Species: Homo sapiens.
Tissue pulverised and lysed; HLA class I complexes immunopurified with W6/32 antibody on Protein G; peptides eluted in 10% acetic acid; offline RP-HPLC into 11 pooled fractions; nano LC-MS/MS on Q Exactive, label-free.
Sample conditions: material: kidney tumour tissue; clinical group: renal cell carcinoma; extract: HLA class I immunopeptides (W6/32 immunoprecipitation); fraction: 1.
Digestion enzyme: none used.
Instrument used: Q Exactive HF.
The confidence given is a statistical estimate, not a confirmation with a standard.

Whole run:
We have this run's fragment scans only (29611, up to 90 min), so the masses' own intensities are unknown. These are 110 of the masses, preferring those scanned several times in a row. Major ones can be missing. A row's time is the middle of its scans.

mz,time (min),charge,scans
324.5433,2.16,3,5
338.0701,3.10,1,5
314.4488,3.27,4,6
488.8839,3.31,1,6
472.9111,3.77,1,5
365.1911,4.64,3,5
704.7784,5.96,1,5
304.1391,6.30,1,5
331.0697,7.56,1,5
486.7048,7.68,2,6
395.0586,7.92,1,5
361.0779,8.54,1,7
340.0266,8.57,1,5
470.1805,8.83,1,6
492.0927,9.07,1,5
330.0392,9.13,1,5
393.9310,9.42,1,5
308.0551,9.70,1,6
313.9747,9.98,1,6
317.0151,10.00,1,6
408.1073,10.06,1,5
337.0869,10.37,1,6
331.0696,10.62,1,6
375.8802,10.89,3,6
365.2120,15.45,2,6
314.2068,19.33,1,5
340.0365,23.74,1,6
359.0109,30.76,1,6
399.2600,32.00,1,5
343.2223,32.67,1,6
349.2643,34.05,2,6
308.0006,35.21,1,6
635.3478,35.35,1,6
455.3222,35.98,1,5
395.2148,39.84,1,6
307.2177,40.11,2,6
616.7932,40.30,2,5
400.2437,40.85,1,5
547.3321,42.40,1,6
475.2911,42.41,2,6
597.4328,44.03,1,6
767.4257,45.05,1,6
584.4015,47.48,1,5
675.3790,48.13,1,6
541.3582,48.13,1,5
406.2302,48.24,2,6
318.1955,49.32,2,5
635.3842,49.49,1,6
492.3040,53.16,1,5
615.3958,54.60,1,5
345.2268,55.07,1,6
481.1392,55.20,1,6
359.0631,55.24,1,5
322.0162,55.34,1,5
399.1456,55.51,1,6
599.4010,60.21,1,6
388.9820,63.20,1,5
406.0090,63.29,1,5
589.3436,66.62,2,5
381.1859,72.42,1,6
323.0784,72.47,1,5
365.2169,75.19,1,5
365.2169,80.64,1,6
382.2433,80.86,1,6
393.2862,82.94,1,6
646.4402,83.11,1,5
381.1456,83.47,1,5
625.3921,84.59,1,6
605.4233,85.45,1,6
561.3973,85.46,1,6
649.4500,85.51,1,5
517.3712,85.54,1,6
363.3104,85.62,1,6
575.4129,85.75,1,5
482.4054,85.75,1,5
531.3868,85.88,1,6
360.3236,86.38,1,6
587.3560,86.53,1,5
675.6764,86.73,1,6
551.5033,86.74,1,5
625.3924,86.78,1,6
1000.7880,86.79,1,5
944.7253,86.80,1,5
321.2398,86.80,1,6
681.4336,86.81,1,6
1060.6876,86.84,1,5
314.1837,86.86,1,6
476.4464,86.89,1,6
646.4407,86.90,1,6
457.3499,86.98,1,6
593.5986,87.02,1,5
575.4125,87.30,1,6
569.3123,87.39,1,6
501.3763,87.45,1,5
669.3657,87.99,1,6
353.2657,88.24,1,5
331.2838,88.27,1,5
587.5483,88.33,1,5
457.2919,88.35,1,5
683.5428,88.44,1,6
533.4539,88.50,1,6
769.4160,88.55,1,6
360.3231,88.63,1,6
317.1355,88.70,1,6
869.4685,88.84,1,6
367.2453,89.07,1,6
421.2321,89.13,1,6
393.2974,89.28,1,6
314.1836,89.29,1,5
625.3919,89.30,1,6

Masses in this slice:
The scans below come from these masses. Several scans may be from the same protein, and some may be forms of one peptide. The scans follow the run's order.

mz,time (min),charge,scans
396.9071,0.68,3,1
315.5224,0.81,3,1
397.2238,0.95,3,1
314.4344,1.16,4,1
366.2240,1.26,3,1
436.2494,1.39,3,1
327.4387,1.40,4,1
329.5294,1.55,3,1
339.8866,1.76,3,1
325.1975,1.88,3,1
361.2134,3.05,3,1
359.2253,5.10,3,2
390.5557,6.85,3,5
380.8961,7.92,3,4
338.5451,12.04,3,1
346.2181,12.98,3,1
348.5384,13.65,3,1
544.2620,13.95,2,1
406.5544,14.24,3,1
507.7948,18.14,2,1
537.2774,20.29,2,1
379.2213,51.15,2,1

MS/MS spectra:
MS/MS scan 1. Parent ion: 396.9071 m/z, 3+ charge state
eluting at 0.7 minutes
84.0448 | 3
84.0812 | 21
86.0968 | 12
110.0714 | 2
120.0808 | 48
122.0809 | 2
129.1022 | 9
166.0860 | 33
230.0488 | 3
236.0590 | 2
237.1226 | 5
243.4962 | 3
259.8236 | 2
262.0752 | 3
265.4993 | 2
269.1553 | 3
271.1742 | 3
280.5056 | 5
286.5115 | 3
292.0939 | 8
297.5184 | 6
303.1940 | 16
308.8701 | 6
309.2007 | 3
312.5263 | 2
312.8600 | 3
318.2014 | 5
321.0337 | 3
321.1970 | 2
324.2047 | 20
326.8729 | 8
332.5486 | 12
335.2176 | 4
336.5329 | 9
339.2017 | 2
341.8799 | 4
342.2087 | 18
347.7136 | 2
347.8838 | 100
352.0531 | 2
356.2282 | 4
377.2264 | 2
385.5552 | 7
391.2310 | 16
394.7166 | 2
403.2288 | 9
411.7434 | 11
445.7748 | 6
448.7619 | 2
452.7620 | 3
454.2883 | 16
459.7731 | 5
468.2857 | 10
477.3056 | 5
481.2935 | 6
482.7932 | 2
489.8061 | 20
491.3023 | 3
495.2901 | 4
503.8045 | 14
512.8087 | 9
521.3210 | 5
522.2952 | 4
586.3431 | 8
Call: KRNRRQLAF
ID confidence: 95%
Explained peaks: Imm-Q-NH3 = 84.0448; Imm-K-NH3 = 84.0812; Imm-L/I = 86.0968; Imm-F = 120.0808; y1 = 166.0860; y2 = 237.1226; b5-NH3^2+ = 347.7136; b5^2+ = 356.2282; p-NH3^3+ = 391.2310; b6-NH3^2+ = 411.7434; y7^2+ = 452.7620; b7-NH3^2+ = 468.2857; b8-NH3^2+ = 503.8045; y8-NH3^2+ = 522.2952

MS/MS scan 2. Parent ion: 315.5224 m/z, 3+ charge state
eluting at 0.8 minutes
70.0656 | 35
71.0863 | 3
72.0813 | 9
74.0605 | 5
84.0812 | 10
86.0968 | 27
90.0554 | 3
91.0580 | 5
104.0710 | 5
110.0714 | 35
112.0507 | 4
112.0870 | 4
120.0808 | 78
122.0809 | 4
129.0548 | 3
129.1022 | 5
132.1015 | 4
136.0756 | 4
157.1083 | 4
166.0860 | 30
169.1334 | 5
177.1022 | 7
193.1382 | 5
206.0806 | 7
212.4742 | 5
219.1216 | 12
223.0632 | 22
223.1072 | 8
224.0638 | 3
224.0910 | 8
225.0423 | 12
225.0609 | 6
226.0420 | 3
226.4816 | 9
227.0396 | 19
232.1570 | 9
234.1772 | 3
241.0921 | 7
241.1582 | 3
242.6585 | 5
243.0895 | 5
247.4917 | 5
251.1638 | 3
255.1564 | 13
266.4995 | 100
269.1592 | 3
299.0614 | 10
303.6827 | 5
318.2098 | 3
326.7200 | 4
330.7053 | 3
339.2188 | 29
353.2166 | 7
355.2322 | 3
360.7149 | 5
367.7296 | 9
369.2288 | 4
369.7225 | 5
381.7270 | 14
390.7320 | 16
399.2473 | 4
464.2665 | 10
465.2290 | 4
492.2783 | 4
Call: RRGRPVGF
ID confidence: 70%
Other possibilities: other (30%)
Explained peaks: Imm-P = 70.0656; Imm-V = 72.0813; Imm-R-NH3 = 112.0870; Imm-F = 120.0808; b2^2+ = 157.1083; y1 = 166.0860; y2 = 223.1072; b4-NH3^2+ = 255.1564; b5-NH3^2+ = 303.6827; b6-NH3^2+ = 353.2166; b7-NH3^2+ = 381.7270

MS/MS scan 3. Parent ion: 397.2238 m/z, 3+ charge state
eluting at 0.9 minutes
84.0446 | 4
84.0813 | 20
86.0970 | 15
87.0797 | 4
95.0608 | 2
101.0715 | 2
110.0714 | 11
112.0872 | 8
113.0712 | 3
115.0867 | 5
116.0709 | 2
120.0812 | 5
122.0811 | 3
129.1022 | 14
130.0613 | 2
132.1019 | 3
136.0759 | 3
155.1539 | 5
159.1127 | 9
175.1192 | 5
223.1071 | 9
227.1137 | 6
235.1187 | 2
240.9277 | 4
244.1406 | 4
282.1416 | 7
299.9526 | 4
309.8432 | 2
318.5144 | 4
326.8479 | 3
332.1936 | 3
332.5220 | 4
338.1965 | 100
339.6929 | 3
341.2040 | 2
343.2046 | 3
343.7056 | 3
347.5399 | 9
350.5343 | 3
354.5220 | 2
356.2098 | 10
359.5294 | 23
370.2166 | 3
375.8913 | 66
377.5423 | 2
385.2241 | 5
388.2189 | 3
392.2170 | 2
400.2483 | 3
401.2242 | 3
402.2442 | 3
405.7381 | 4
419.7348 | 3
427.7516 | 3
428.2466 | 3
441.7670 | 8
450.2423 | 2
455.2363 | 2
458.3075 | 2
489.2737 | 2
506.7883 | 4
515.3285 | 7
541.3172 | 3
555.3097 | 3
Call: SRM[+15.9949]QRGGLRL
ID confidence: 90%
Explained peaks: Imm-Q-NH3 = 84.0446; Imm-L/I = 86.0970; Imm-Q = 101.0715; Imm-R-NH3 = 112.0872; y1 = 132.1019; b2-NH3 = 227.1137; b2 = 244.1406; p-CH4SO^3+ = 375.8913; y7^2+ = 400.2483; b4-CH4SO = 455.2363; y4 = 458.3075; y5 = 515.3285

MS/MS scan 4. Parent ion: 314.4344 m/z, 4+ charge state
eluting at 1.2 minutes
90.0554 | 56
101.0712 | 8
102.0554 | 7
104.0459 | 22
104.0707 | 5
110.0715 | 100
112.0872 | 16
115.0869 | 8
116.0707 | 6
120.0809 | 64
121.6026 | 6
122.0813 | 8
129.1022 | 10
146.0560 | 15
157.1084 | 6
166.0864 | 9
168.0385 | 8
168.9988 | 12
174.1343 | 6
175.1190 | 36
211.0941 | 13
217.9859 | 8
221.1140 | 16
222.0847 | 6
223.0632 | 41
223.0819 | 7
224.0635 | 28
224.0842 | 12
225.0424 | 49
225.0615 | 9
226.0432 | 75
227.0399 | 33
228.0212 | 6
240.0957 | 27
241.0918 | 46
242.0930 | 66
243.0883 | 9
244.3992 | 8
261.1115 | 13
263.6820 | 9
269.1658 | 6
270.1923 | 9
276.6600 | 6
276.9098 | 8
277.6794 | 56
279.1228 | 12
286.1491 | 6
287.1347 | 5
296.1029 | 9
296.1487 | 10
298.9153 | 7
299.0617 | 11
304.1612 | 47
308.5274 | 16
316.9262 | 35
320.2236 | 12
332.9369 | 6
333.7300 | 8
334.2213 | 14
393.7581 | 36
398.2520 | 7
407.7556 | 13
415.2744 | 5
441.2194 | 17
Call: RLQRLFHER
ID confidence: 99%
Explained peaks: Imm-Q = 101.0712; Imm-E = 102.0554; Imm-H = 110.0715; Imm-R-NH3 = 112.0872; Imm-F = 120.0809; y1-H2O = 157.1084; y1 = 175.1190; y3^2+ = 221.1140; b4-NH3^2+ = 269.1658; b2 = 270.1923; b4^2+ = 277.6794; y2-H2O = 286.1491; y2-NH3 = 287.1347; y2 = 304.1612; b5^2+ = 334.2213; b3 = 398.2520; b6^2+ = 407.7556; y3 = 441.2194

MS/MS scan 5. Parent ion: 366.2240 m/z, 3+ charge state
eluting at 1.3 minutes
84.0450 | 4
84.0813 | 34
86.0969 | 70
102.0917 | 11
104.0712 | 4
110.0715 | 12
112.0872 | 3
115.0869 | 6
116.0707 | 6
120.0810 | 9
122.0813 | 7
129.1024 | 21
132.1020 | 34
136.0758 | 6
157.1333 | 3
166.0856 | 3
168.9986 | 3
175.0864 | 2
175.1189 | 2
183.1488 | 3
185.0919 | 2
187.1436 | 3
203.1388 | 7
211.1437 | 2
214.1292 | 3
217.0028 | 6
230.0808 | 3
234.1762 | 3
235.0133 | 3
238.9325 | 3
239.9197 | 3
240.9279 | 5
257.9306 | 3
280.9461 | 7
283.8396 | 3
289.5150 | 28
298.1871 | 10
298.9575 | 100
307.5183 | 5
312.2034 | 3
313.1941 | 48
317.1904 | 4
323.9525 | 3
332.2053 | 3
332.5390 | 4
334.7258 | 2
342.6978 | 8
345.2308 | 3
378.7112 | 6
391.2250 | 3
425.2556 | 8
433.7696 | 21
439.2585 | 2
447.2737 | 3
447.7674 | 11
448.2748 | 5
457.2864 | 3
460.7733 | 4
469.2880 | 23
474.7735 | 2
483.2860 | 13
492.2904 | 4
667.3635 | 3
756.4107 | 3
Call: NRREKPLAL
ID confidence: 99%
Explained peaks: Imm-E-H2O = 84.0450; Imm-K-NH3 = 84.0813; Imm-L/I = 86.0969; Imm-R-NH3 = 112.0872; y1 = 132.1020; y2 = 203.1388; b3^2+ = 214.1292; b5^2+ = 342.6978; b6^2+ = 391.2250; b7-NH3^2+ = 439.2585; b7^2+ = 447.7674; b8-NH3^2+ = 474.7735; b8^2+ = 483.2860; b5-NH3 = 667.3635

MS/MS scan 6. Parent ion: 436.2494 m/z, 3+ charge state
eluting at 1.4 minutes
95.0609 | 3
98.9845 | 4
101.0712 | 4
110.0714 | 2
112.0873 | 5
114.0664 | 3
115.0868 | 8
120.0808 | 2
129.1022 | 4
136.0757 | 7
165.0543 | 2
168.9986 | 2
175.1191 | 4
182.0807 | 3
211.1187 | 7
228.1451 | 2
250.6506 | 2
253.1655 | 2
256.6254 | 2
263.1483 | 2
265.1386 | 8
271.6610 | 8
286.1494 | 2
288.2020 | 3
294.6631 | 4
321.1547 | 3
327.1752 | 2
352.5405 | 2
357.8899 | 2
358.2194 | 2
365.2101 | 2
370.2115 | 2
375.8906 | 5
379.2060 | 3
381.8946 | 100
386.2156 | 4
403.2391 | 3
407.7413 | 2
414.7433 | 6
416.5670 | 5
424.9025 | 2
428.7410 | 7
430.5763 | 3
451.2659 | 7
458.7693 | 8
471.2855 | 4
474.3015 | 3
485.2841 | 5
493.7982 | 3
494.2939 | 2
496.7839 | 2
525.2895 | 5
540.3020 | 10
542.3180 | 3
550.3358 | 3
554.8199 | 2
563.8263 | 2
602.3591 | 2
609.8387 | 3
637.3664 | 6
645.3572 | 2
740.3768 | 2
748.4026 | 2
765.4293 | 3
Call: ARSARQSVLRY
ID confidence: 99%
Explained peaks: Imm-Q = 101.0712; Imm-R-NH3 = 112.0873; Imm-Y = 136.0757; y1 = 182.0807; b2-NH3 = 211.1187; b2 = 228.1451; b5-NH3^2+ = 263.1483; b5^2+ = 271.6610; y2-NH3 = 321.1547; b6-NH3^2+ = 327.1752; a4 = 358.2194; b7^2+ = 379.2060; b4 = 386.2156; b8^2+ = 428.7410; p-NH3^3+ = 430.5763; y3 = 451.2659; b9^2+ = 485.2841; y8^2+ = 496.7839; b5-NH3 = 525.2895; y9^2+ = 540.3020; b5 = 542.3180; y4 = 550.3358; b10-NH3^2+ = 554.8199; y10-NH3^2+ = 609.8387; y5 = 637.3664; b7-NH3 = 740.3768; y6-NH3 = 748.4026; y6 = 765.4293

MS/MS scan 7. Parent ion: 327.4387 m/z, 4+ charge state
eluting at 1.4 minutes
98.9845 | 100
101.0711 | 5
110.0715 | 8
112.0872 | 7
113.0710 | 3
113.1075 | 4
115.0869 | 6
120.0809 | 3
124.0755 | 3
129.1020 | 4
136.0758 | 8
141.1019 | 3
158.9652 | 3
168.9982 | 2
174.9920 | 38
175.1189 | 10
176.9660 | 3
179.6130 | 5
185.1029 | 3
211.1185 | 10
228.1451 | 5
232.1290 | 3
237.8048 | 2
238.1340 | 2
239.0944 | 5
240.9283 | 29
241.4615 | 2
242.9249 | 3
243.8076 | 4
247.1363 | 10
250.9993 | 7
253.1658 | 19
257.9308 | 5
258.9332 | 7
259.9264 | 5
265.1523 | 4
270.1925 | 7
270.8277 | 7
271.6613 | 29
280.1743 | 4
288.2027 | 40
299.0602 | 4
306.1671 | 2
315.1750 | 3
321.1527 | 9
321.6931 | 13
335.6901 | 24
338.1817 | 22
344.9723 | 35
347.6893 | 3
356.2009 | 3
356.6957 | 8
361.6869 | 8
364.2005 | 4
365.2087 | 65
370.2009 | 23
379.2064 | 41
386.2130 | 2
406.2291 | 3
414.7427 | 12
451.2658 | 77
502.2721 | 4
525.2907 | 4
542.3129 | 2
The same neutral mass as scan 6, in a different charge state and at about the same time. Shared peaks include scan 6's b2, b4, b5, b5^2+, b7^2+ and y3.
Call: ARSARQSVLRY
ID confidence: 99%
Explained peaks: Imm-Q = 101.0711; Imm-R-NH3 = 112.0872; Imm-Y = 136.0758; b2-NH3 = 211.1185; b2 = 228.1451; b5^2+ = 271.6613; b3 = 315.1750; y2-NH3 = 321.1527; b6^2+ = 335.6901; y2 = 338.1817; internal ARQ = 356.2009; b7-H2O^2+ = 370.2009; b7^2+ = 379.2064; b4 = 386.2130; y3 = 451.2658; b5-NH3 = 525.2907; b5 = 542.3129

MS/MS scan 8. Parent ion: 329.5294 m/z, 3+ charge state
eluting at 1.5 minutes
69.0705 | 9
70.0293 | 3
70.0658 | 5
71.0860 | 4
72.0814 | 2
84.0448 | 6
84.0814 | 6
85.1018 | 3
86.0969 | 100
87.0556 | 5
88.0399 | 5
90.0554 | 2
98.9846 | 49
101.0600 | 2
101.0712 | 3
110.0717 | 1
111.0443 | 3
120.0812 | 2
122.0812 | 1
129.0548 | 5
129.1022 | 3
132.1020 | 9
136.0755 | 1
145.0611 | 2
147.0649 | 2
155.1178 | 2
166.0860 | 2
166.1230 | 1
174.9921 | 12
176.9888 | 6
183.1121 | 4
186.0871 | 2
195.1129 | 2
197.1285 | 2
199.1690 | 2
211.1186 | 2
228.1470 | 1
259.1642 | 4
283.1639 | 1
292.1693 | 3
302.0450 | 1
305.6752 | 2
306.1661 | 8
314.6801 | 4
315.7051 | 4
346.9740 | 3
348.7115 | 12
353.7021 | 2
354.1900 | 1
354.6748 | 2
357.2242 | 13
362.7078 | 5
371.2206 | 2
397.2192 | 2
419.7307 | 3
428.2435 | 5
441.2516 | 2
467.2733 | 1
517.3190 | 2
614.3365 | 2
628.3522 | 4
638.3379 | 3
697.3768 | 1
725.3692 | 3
Call: ARKSGQLNL
ID confidence: 80%
Other possibilities: other (20%)
Explained peaks: Imm-Q-NH3 = 84.0448; Imm-K-NH3 = 84.0814; Imm-L/I = 86.0969; Imm-N = 87.0556; Imm-Q = 101.0712; y1 = 132.1020; b2-NH3 = 211.1186; b2 = 228.1470; b6-H2O^2+ = 305.6752; b6-NH3^2+ = 306.1661; b6^2+ = 314.6801; b7-NH3^2+ = 362.7078; b7^2+ = 371.2206; b8-NH3^2+ = 419.7307; b8^2+ = 428.2435; b6 = 628.3522

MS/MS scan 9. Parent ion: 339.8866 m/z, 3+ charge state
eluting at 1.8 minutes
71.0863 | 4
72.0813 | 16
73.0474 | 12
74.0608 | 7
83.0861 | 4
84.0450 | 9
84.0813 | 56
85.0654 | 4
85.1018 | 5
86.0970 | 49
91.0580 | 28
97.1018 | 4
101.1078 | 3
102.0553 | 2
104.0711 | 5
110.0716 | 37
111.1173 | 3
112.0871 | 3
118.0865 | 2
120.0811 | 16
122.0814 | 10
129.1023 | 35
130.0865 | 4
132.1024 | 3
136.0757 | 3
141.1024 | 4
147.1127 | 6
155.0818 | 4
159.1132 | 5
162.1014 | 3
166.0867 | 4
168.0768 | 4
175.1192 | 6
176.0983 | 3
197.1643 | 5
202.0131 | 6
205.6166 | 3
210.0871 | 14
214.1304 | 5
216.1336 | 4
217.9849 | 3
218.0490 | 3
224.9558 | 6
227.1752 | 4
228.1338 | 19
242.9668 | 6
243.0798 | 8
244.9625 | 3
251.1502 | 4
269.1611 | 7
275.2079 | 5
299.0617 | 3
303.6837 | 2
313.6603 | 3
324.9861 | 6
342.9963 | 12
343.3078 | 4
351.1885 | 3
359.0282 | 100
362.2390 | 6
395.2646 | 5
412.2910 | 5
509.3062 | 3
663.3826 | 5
Call: KIIGPFSKK
ID confidence: 99%
Explained peaks: y1^2+ = 74.0608; Imm-K-NH3 = 84.0813; Imm-L/I = 86.0970; a1 = 101.1078; Imm-F = 120.0811; y1-H2O = 129.1023; y1-NH3 = 130.0865; y1 = 147.1127; y2 = 275.2079; y5^2+ = 303.6837; y3 = 362.2390; b4-NH3 = 395.2646; b4 = 412.2910; y4 = 509.3062; y6 = 663.3826

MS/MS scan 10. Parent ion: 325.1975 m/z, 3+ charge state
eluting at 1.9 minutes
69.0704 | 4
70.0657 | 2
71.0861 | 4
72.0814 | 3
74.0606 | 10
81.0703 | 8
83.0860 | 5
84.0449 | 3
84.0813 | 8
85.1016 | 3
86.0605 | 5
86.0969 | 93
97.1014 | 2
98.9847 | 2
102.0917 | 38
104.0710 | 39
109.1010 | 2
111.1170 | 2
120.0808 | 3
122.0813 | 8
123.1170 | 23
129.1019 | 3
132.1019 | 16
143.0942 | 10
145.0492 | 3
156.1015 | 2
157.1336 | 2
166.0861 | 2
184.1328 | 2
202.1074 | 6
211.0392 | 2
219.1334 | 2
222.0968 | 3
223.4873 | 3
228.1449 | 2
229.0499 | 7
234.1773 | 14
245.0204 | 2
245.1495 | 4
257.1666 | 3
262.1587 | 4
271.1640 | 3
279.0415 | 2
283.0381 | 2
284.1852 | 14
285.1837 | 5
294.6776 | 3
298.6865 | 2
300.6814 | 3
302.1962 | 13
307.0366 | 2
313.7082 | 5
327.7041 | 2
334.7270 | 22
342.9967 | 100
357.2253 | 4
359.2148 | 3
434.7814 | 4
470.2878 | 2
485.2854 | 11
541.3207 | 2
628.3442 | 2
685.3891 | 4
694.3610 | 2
Call: ARNKAITSL
ID confidence: 95%
Explained peaks: Imm-T = 74.0606; Imm-K-NH3 = 84.0813; Imm-L/I = 86.0969; y1 = 132.1019; y2 = 219.1334; b2 = 228.1449; b5-H2O^2+ = 262.1587; b5^2+ = 271.1640; b6^2+ = 327.7041; b4 = 470.2878; b5 = 541.3207

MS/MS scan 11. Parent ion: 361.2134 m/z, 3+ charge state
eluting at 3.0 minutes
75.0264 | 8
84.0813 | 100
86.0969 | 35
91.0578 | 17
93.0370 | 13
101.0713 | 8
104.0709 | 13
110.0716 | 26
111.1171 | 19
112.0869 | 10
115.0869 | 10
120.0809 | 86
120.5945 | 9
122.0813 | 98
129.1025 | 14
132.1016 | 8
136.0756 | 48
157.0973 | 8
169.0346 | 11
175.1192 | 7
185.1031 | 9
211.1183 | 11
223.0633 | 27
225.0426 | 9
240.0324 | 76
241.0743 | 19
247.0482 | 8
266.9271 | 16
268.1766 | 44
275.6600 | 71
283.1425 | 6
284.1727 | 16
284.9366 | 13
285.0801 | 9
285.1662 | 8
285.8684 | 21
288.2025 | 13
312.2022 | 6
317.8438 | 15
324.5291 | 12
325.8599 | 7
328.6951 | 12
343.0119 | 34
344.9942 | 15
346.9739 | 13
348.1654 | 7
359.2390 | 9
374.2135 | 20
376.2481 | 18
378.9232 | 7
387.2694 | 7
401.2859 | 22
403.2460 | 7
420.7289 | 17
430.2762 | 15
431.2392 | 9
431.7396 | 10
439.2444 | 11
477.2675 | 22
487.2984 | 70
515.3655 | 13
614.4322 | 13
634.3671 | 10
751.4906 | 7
Call: KRYFGARAI
ID confidence: 99%
Explained peaks: Imm-K-NH3 = 84.0813; Imm-L/I = 86.0969; Imm-R-NH3 = 112.0869; Imm-F = 120.0809; y1 = 132.1016; Imm-Y = 136.0756; b2-NH3 = 268.1766; internal GAR = 285.1662; y3 = 359.2390; y4 = 430.2762; b3-NH3 = 431.2392; b7-NH3^2+ = 431.7396; y8^2+ = 477.2675; y5 = 487.2984; y6 = 634.3671

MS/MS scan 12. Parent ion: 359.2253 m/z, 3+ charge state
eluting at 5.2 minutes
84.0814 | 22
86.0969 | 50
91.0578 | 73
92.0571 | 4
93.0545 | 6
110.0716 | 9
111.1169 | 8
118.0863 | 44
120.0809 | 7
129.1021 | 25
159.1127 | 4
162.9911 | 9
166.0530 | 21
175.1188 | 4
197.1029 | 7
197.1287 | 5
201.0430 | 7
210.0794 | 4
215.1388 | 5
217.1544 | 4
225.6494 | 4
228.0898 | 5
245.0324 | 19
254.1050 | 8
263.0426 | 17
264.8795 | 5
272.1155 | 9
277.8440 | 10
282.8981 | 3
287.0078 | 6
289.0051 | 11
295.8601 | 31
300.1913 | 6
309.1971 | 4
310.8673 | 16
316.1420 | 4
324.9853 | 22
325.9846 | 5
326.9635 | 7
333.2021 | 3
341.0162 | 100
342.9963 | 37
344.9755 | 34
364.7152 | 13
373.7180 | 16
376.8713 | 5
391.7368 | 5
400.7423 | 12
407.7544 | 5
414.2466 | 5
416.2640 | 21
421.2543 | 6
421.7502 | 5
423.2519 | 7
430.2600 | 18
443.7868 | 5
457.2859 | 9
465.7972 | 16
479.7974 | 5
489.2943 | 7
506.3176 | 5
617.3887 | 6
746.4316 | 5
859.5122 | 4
Call: GRFKKEIVV
ID confidence: 99%
Explained peaks: Imm-K-NH3 = 84.0814; Imm-L/I = 86.0969; y1 = 118.0863; Imm-F = 120.0809; b2-NH3 = 197.1029; y2 = 217.1544; b5-H2O^2+ = 300.1913; b5^2+ = 309.1971; a3 = 333.2021; b6-H2O^2+ = 364.7152; b6^2+ = 373.7180; b7-H2O^2+ = 421.2543; b7-NH3^2+ = 421.7502; b7^2+ = 430.2600; b8^2+ = 479.7974; b4 = 489.2943; b5 = 617.3887; b6 = 746.4316; b7 = 859.5122

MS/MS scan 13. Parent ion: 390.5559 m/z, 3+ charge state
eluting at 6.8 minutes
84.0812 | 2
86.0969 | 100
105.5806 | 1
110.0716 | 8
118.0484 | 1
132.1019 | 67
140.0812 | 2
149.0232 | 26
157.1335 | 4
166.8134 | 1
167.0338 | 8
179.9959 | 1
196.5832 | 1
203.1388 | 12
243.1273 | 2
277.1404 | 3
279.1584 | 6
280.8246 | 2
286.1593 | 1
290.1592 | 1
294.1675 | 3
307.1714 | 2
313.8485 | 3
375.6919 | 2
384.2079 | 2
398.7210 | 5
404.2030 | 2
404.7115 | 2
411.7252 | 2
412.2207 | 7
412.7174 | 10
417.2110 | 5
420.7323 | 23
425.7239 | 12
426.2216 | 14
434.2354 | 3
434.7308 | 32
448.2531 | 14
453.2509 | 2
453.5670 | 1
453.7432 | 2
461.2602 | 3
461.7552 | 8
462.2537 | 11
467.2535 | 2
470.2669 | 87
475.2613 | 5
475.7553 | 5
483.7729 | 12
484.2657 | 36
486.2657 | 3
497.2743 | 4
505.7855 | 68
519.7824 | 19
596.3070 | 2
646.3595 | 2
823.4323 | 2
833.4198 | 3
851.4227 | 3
Call: HRYRPGTVAL
ID confidence: 99%
Explained peaks: Imm-L/I = 86.0969; Imm-H = 110.0716; y1 = 132.1019; y2 = 203.1388; b2-NH3 = 277.1404; b2 = 294.1675; b4^2+ = 307.1714; b6-NH3^2+ = 375.6919; b6^2+ = 384.2079; b7-H2O^2+ = 425.7239; b7-NH3^2+ = 426.2216; b7^2+ = 434.7308; b8-H2O^2+ = 475.2613; b8-NH3^2+ = 475.7553; b8^2+ = 484.2657; b9^2+ = 519.7824; b4-NH3 = 596.3070; b7-NH3 = 851.4227

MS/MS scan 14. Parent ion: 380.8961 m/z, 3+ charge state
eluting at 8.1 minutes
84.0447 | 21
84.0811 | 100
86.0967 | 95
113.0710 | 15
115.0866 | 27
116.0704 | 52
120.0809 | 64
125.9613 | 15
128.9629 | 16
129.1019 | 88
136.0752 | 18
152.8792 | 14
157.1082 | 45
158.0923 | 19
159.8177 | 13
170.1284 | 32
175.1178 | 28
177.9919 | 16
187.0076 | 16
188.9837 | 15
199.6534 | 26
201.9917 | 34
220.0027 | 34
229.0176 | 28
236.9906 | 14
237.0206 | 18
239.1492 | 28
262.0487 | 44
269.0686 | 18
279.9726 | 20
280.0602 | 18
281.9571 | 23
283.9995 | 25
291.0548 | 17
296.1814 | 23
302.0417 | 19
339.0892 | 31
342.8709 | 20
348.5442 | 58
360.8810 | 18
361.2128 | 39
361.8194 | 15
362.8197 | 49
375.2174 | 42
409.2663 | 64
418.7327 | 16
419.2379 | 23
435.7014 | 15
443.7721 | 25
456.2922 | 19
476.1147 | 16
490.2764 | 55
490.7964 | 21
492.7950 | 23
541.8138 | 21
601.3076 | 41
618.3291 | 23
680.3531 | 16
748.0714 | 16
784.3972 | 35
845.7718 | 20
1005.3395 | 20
Call: RRLPQAFRP
ID confidence: 98%
Explained peaks: Imm-Q-NH3 = 84.0447; Imm-L/I = 86.0967; y1 = 116.0704; Imm-F = 120.0809; b2^2+ = 157.1082; b2-NH3 = 296.1814; p-NH3^3+ = 375.2174; b3-NH3 = 409.2663; y3 = 419.2379; y4 = 490.2764; y8^2+ = 492.7950; y5-NH3 = 601.3076; y5 = 618.3291

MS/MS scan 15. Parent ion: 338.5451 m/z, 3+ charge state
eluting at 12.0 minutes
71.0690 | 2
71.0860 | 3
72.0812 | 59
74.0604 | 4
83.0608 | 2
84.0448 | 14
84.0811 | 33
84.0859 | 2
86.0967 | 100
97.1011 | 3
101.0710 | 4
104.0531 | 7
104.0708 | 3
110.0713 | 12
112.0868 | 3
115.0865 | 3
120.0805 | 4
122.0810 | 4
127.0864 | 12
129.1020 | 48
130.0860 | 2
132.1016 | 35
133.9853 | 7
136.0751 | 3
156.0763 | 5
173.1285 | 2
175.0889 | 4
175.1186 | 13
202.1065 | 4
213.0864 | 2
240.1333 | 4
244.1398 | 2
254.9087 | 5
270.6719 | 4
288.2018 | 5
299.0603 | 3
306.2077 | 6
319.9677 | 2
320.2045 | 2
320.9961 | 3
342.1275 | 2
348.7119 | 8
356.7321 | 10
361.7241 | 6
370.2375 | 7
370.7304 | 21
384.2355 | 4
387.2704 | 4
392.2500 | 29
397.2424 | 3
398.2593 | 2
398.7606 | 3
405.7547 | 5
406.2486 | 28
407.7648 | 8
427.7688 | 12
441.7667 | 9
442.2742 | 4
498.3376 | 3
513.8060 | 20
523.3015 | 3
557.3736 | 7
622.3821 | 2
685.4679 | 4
Call: RRVQVTAAL
ID confidence: 99%
Explained peaks: Imm-V = 72.0812; Imm-T = 74.0604; Imm-Q-NH3 = 84.0448; Imm-L/I = 86.0967; Imm-Q = 101.0710; Imm-R-NH3 = 112.0868; y1 = 132.1016; b4^2+ = 270.6719; b5^2+ = 320.2045; b6-H2O^2+ = 361.7241; b6^2+ = 370.7304; internal RVQ = 384.2355; b7-H2O^2+ = 397.2424; b7^2+ = 406.2486; b8^2+ = 441.7667; b5-NH3 = 622.3821

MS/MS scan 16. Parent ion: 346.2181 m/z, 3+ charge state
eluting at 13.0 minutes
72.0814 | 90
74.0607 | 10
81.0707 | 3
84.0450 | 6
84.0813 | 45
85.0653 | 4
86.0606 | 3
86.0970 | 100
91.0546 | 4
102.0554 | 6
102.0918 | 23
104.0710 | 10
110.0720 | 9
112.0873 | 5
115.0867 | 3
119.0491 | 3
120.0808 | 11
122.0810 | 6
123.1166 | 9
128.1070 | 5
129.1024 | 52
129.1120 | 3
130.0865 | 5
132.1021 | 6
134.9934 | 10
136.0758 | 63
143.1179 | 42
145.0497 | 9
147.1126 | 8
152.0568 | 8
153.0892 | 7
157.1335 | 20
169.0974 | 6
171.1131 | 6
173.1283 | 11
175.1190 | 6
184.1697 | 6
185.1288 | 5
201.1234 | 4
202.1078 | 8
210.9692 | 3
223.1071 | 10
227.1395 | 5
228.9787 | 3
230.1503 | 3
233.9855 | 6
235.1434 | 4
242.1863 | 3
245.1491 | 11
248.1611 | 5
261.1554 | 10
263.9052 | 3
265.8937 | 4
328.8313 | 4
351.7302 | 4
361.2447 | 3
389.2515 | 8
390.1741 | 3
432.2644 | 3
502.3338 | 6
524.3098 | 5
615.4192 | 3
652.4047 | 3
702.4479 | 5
Call: AIVTKYITK
ID confidence: 99%
Explained peaks: Imm-V = 72.0814; y1^2+ = 74.0607; Imm-K-NH3 = 84.0813; Imm-L/I = 86.0970; y1-H2O = 129.1024; y1-NH3 = 130.0865; Imm-Y = 136.0758; y1 = 147.1126; a2 = 157.1335; internal VT-CO = 173.1283; b2 = 185.1288; internal VT = 201.1234; y2-H2O = 230.1503; y2 = 248.1611; y3 = 361.2447; y4 = 524.3098; y5 = 652.4047

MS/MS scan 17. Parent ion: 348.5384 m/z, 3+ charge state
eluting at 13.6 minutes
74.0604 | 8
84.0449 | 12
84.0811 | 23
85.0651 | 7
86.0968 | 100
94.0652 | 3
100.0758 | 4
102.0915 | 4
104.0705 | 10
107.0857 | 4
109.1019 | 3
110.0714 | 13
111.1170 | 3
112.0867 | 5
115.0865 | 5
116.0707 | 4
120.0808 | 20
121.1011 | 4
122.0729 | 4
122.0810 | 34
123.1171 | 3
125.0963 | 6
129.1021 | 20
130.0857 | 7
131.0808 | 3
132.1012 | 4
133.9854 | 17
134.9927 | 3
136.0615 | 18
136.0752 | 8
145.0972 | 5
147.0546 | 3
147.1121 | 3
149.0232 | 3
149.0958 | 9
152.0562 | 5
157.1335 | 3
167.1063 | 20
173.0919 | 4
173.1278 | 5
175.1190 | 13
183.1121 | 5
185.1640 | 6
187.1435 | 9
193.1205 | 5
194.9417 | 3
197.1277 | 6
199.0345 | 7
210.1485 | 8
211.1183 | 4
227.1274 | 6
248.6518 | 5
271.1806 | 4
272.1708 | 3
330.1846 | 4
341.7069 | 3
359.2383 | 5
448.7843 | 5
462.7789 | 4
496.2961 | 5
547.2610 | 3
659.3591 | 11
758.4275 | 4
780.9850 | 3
Call: ATIVYHLAR
ID confidence: 99%
Explained peaks: Imm-T = 74.0604; Imm-L/I = 86.0968; Imm-H = 110.0714; Imm-R-NH3 = 112.0867; Imm-Y = 136.0752; a2 = 145.0972; b2 = 173.0919; y1 = 175.1190; y4^2+ = 248.6518; y5^2+ = 330.1846; y3 = 359.2383; y4 = 496.2961; y5 = 659.3591; y6 = 758.4275

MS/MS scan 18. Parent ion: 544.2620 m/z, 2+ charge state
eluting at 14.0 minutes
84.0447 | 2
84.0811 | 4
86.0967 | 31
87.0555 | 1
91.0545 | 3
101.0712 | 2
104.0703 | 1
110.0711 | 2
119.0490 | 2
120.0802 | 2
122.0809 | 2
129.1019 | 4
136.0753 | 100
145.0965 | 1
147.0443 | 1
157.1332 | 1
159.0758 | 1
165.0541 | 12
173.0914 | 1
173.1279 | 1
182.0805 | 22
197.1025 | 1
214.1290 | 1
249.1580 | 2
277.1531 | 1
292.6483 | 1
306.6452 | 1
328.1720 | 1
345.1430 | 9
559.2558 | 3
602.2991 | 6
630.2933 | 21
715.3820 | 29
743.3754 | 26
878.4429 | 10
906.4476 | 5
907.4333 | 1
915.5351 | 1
Call: GRNSGSALYY
ID confidence: 99%
Explained peaks: Imm-L/I = 86.0967; Imm-N = 87.0555; Imm-Y = 136.0753; internal SA = 159.0758; y1 = 182.0805; b2-NH3 = 197.1025; b2 = 214.1290; internal LY-CO = 249.1580; internal LY = 277.1531; b7-H2O^2+ = 306.6452; b3 = 328.1720; y2 = 345.1430; b6 = 559.2558; a7 = 602.2991; b7 = 630.2933; a8 = 715.3820; b8 = 743.3754; a9 = 878.4429; b9 = 906.4476

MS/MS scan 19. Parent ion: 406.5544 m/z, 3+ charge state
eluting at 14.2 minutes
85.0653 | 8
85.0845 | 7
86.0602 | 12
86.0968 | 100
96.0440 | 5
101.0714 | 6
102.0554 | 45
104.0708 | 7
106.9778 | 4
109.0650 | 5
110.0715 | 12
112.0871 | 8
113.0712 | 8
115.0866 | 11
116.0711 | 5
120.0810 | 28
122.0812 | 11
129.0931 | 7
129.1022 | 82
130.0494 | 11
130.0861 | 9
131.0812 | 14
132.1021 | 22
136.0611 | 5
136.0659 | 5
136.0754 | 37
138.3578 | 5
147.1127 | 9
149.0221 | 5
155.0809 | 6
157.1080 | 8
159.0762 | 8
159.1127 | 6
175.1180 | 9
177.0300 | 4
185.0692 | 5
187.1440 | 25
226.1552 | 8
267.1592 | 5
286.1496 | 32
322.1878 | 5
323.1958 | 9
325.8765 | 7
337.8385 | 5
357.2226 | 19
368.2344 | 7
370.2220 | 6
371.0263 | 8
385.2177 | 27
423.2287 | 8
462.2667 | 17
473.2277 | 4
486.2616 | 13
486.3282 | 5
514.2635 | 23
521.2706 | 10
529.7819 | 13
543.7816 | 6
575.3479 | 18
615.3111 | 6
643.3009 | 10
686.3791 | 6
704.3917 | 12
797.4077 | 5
Call: REVEELRSSL
ID confidence: 99%
Explained peaks: Imm-L/I = 86.0968; Imm-E = 102.0554; Imm-R-NH3 = 112.0871; y1 = 132.1021; b2 = 286.1496; a3 = 357.2226; b3 = 385.2177; y4 = 462.2667; b4 = 514.2635; b9^2+ = 543.7816; y5 = 575.3479; a5 = 615.3111; b5 = 643.3009; y6-H2O = 686.3791; y6 = 704.3917

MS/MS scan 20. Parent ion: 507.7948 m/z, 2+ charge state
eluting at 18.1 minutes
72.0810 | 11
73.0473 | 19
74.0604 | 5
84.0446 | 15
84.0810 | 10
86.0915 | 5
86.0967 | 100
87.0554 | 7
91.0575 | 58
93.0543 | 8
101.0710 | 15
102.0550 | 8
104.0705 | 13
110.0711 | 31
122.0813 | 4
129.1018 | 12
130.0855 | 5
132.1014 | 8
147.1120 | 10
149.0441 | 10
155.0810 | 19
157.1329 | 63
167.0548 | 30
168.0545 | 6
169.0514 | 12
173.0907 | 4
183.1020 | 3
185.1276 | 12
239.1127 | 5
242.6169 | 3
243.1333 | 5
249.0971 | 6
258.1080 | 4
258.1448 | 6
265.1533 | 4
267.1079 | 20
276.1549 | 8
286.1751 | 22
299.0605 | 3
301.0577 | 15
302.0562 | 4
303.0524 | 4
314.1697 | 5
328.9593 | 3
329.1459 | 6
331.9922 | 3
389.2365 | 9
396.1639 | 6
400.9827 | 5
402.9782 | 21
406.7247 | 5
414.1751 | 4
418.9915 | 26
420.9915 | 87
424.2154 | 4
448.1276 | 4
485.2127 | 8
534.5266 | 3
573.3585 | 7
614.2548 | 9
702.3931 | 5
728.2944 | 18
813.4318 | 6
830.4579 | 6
Call: AIQEAILEK
ID confidence: 99%
Explained peaks: Imm-E-H2O = 84.0446; Imm-K-NH3 = 84.0810; Imm-L/I = 86.0967; Imm-Q = 101.0710; Imm-E = 102.0550; y1-H2O = 129.1018; y1-NH3 = 130.0855; y1 = 147.1120; a2 = 157.1329; b2 = 185.1276; y2-H2O = 258.1448; y2 = 276.1549; internal EAI = 314.1697; internal QEA = 329.1459; y3 = 389.2365; y7-H2O^2+ = 406.7247; b4-H2O = 424.2154; y5 = 573.3585; y6 = 702.3931; y7-NH3 = 813.4318; y7 = 830.4579

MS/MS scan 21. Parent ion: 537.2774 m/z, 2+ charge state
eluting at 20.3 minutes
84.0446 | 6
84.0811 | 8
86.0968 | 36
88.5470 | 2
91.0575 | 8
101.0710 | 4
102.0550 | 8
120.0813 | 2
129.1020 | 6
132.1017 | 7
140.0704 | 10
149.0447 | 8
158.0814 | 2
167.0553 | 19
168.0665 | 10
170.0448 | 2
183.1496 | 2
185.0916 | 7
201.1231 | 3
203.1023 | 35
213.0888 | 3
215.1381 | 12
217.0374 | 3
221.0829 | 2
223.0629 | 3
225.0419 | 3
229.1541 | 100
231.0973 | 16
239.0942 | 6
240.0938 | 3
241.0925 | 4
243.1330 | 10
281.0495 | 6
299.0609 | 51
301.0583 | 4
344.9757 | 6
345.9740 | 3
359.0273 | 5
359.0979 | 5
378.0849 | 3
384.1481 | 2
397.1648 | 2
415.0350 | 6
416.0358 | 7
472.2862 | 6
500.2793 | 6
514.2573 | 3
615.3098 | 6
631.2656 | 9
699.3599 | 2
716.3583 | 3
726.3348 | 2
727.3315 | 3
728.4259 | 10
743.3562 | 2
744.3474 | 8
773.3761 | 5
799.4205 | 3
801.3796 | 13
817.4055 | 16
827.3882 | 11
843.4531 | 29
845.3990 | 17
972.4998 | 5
Call: TEDERLTPL
ID confidence: 99%
Explained peaks: Imm-E-H2O = 84.0446; Imm-L/I = 86.0968; Imm-E = 102.0550; y1 = 132.1017; a2 = 203.1023; b2-H2O = 213.0888; internal LT = 215.1381; y2 = 229.1541; b2 = 231.0973; internal ERLT = 500.2793; internal DERL = 514.2573; b5 = 631.2656; a6 = 716.3583; b6-H2O = 726.3348; b6-NH3 = 727.3315; y6 = 728.4259; b6 = 744.3474; a7 = 817.4055; b7-H2O = 827.3882; y7 = 843.4531; b7 = 845.3990; y8 = 972.4998

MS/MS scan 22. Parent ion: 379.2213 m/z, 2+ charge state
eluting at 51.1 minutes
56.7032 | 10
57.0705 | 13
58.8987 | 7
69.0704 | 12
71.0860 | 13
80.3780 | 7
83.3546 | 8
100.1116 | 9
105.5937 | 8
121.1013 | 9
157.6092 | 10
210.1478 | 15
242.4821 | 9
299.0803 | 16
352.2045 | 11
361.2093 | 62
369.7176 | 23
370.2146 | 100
Call: no peptide assigned

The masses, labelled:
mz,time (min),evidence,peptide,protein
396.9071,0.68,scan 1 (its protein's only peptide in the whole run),KRNRRQLAF,STK38 (rests on one peptide)
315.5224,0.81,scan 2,RRGRPVGF (uncertain),"HNRNPK, if the peptide is right"
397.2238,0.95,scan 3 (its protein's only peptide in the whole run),SRM[+15.9949]QRGGLRL,IER2 (rests on one peptide)
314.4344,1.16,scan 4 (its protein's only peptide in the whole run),RLQRLFHER,MYO18A (rests on one peptide)
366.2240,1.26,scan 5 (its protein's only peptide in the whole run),NRREKPLAL,ALDH3B1 (rests on one peptide)
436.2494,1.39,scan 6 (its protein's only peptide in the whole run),ARSARQSVLRY,FMNL3 (rests on one peptide)
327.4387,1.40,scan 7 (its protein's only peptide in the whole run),ARSARQSVLRY,FMNL3 (rests on one peptide)
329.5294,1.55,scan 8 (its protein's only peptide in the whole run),ARKSGQLNL (uncertain),"LRRC40, if the peptide is right (rests on one peptide)"
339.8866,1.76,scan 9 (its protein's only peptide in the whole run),KIIGPFSKK,AGTPBP1 (rests on one peptide)
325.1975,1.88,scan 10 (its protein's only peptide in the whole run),ARNKAITSL,NIPBL (rests on one peptide)
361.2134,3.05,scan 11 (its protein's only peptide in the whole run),KRYFGARAI,TCF25 (rests on one peptide)
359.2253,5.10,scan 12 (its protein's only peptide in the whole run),GRFKKEIVV,AGAP1 (or a close relative) (rests on one peptide)
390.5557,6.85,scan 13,HRYRPGTVAL,H3-3A (or a close relative)
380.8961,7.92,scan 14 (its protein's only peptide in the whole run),RRLPQAFRP,ICAM2 (rests on one peptide)
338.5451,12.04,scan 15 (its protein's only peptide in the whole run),RRVQVTAAL,HES4 (rests on one peptide)
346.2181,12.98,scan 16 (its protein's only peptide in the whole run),AIVTKYITK,RO60 (rests on one peptide)
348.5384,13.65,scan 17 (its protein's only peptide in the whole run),ATIVYHLAR,UPF1 (rests on one peptide)
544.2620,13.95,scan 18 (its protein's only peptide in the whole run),GRNSGSALYY,DENND2C (rests on one peptide)
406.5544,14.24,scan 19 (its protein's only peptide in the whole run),REVEELRSSL,RMDN3 (rests on one peptide)
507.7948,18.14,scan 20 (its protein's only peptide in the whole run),AIQEAILEK,LEMD3 (rests on one peptide)
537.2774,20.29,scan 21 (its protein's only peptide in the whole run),TEDERLTPL,CLTRN (rests on one peptide)
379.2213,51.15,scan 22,unknown,-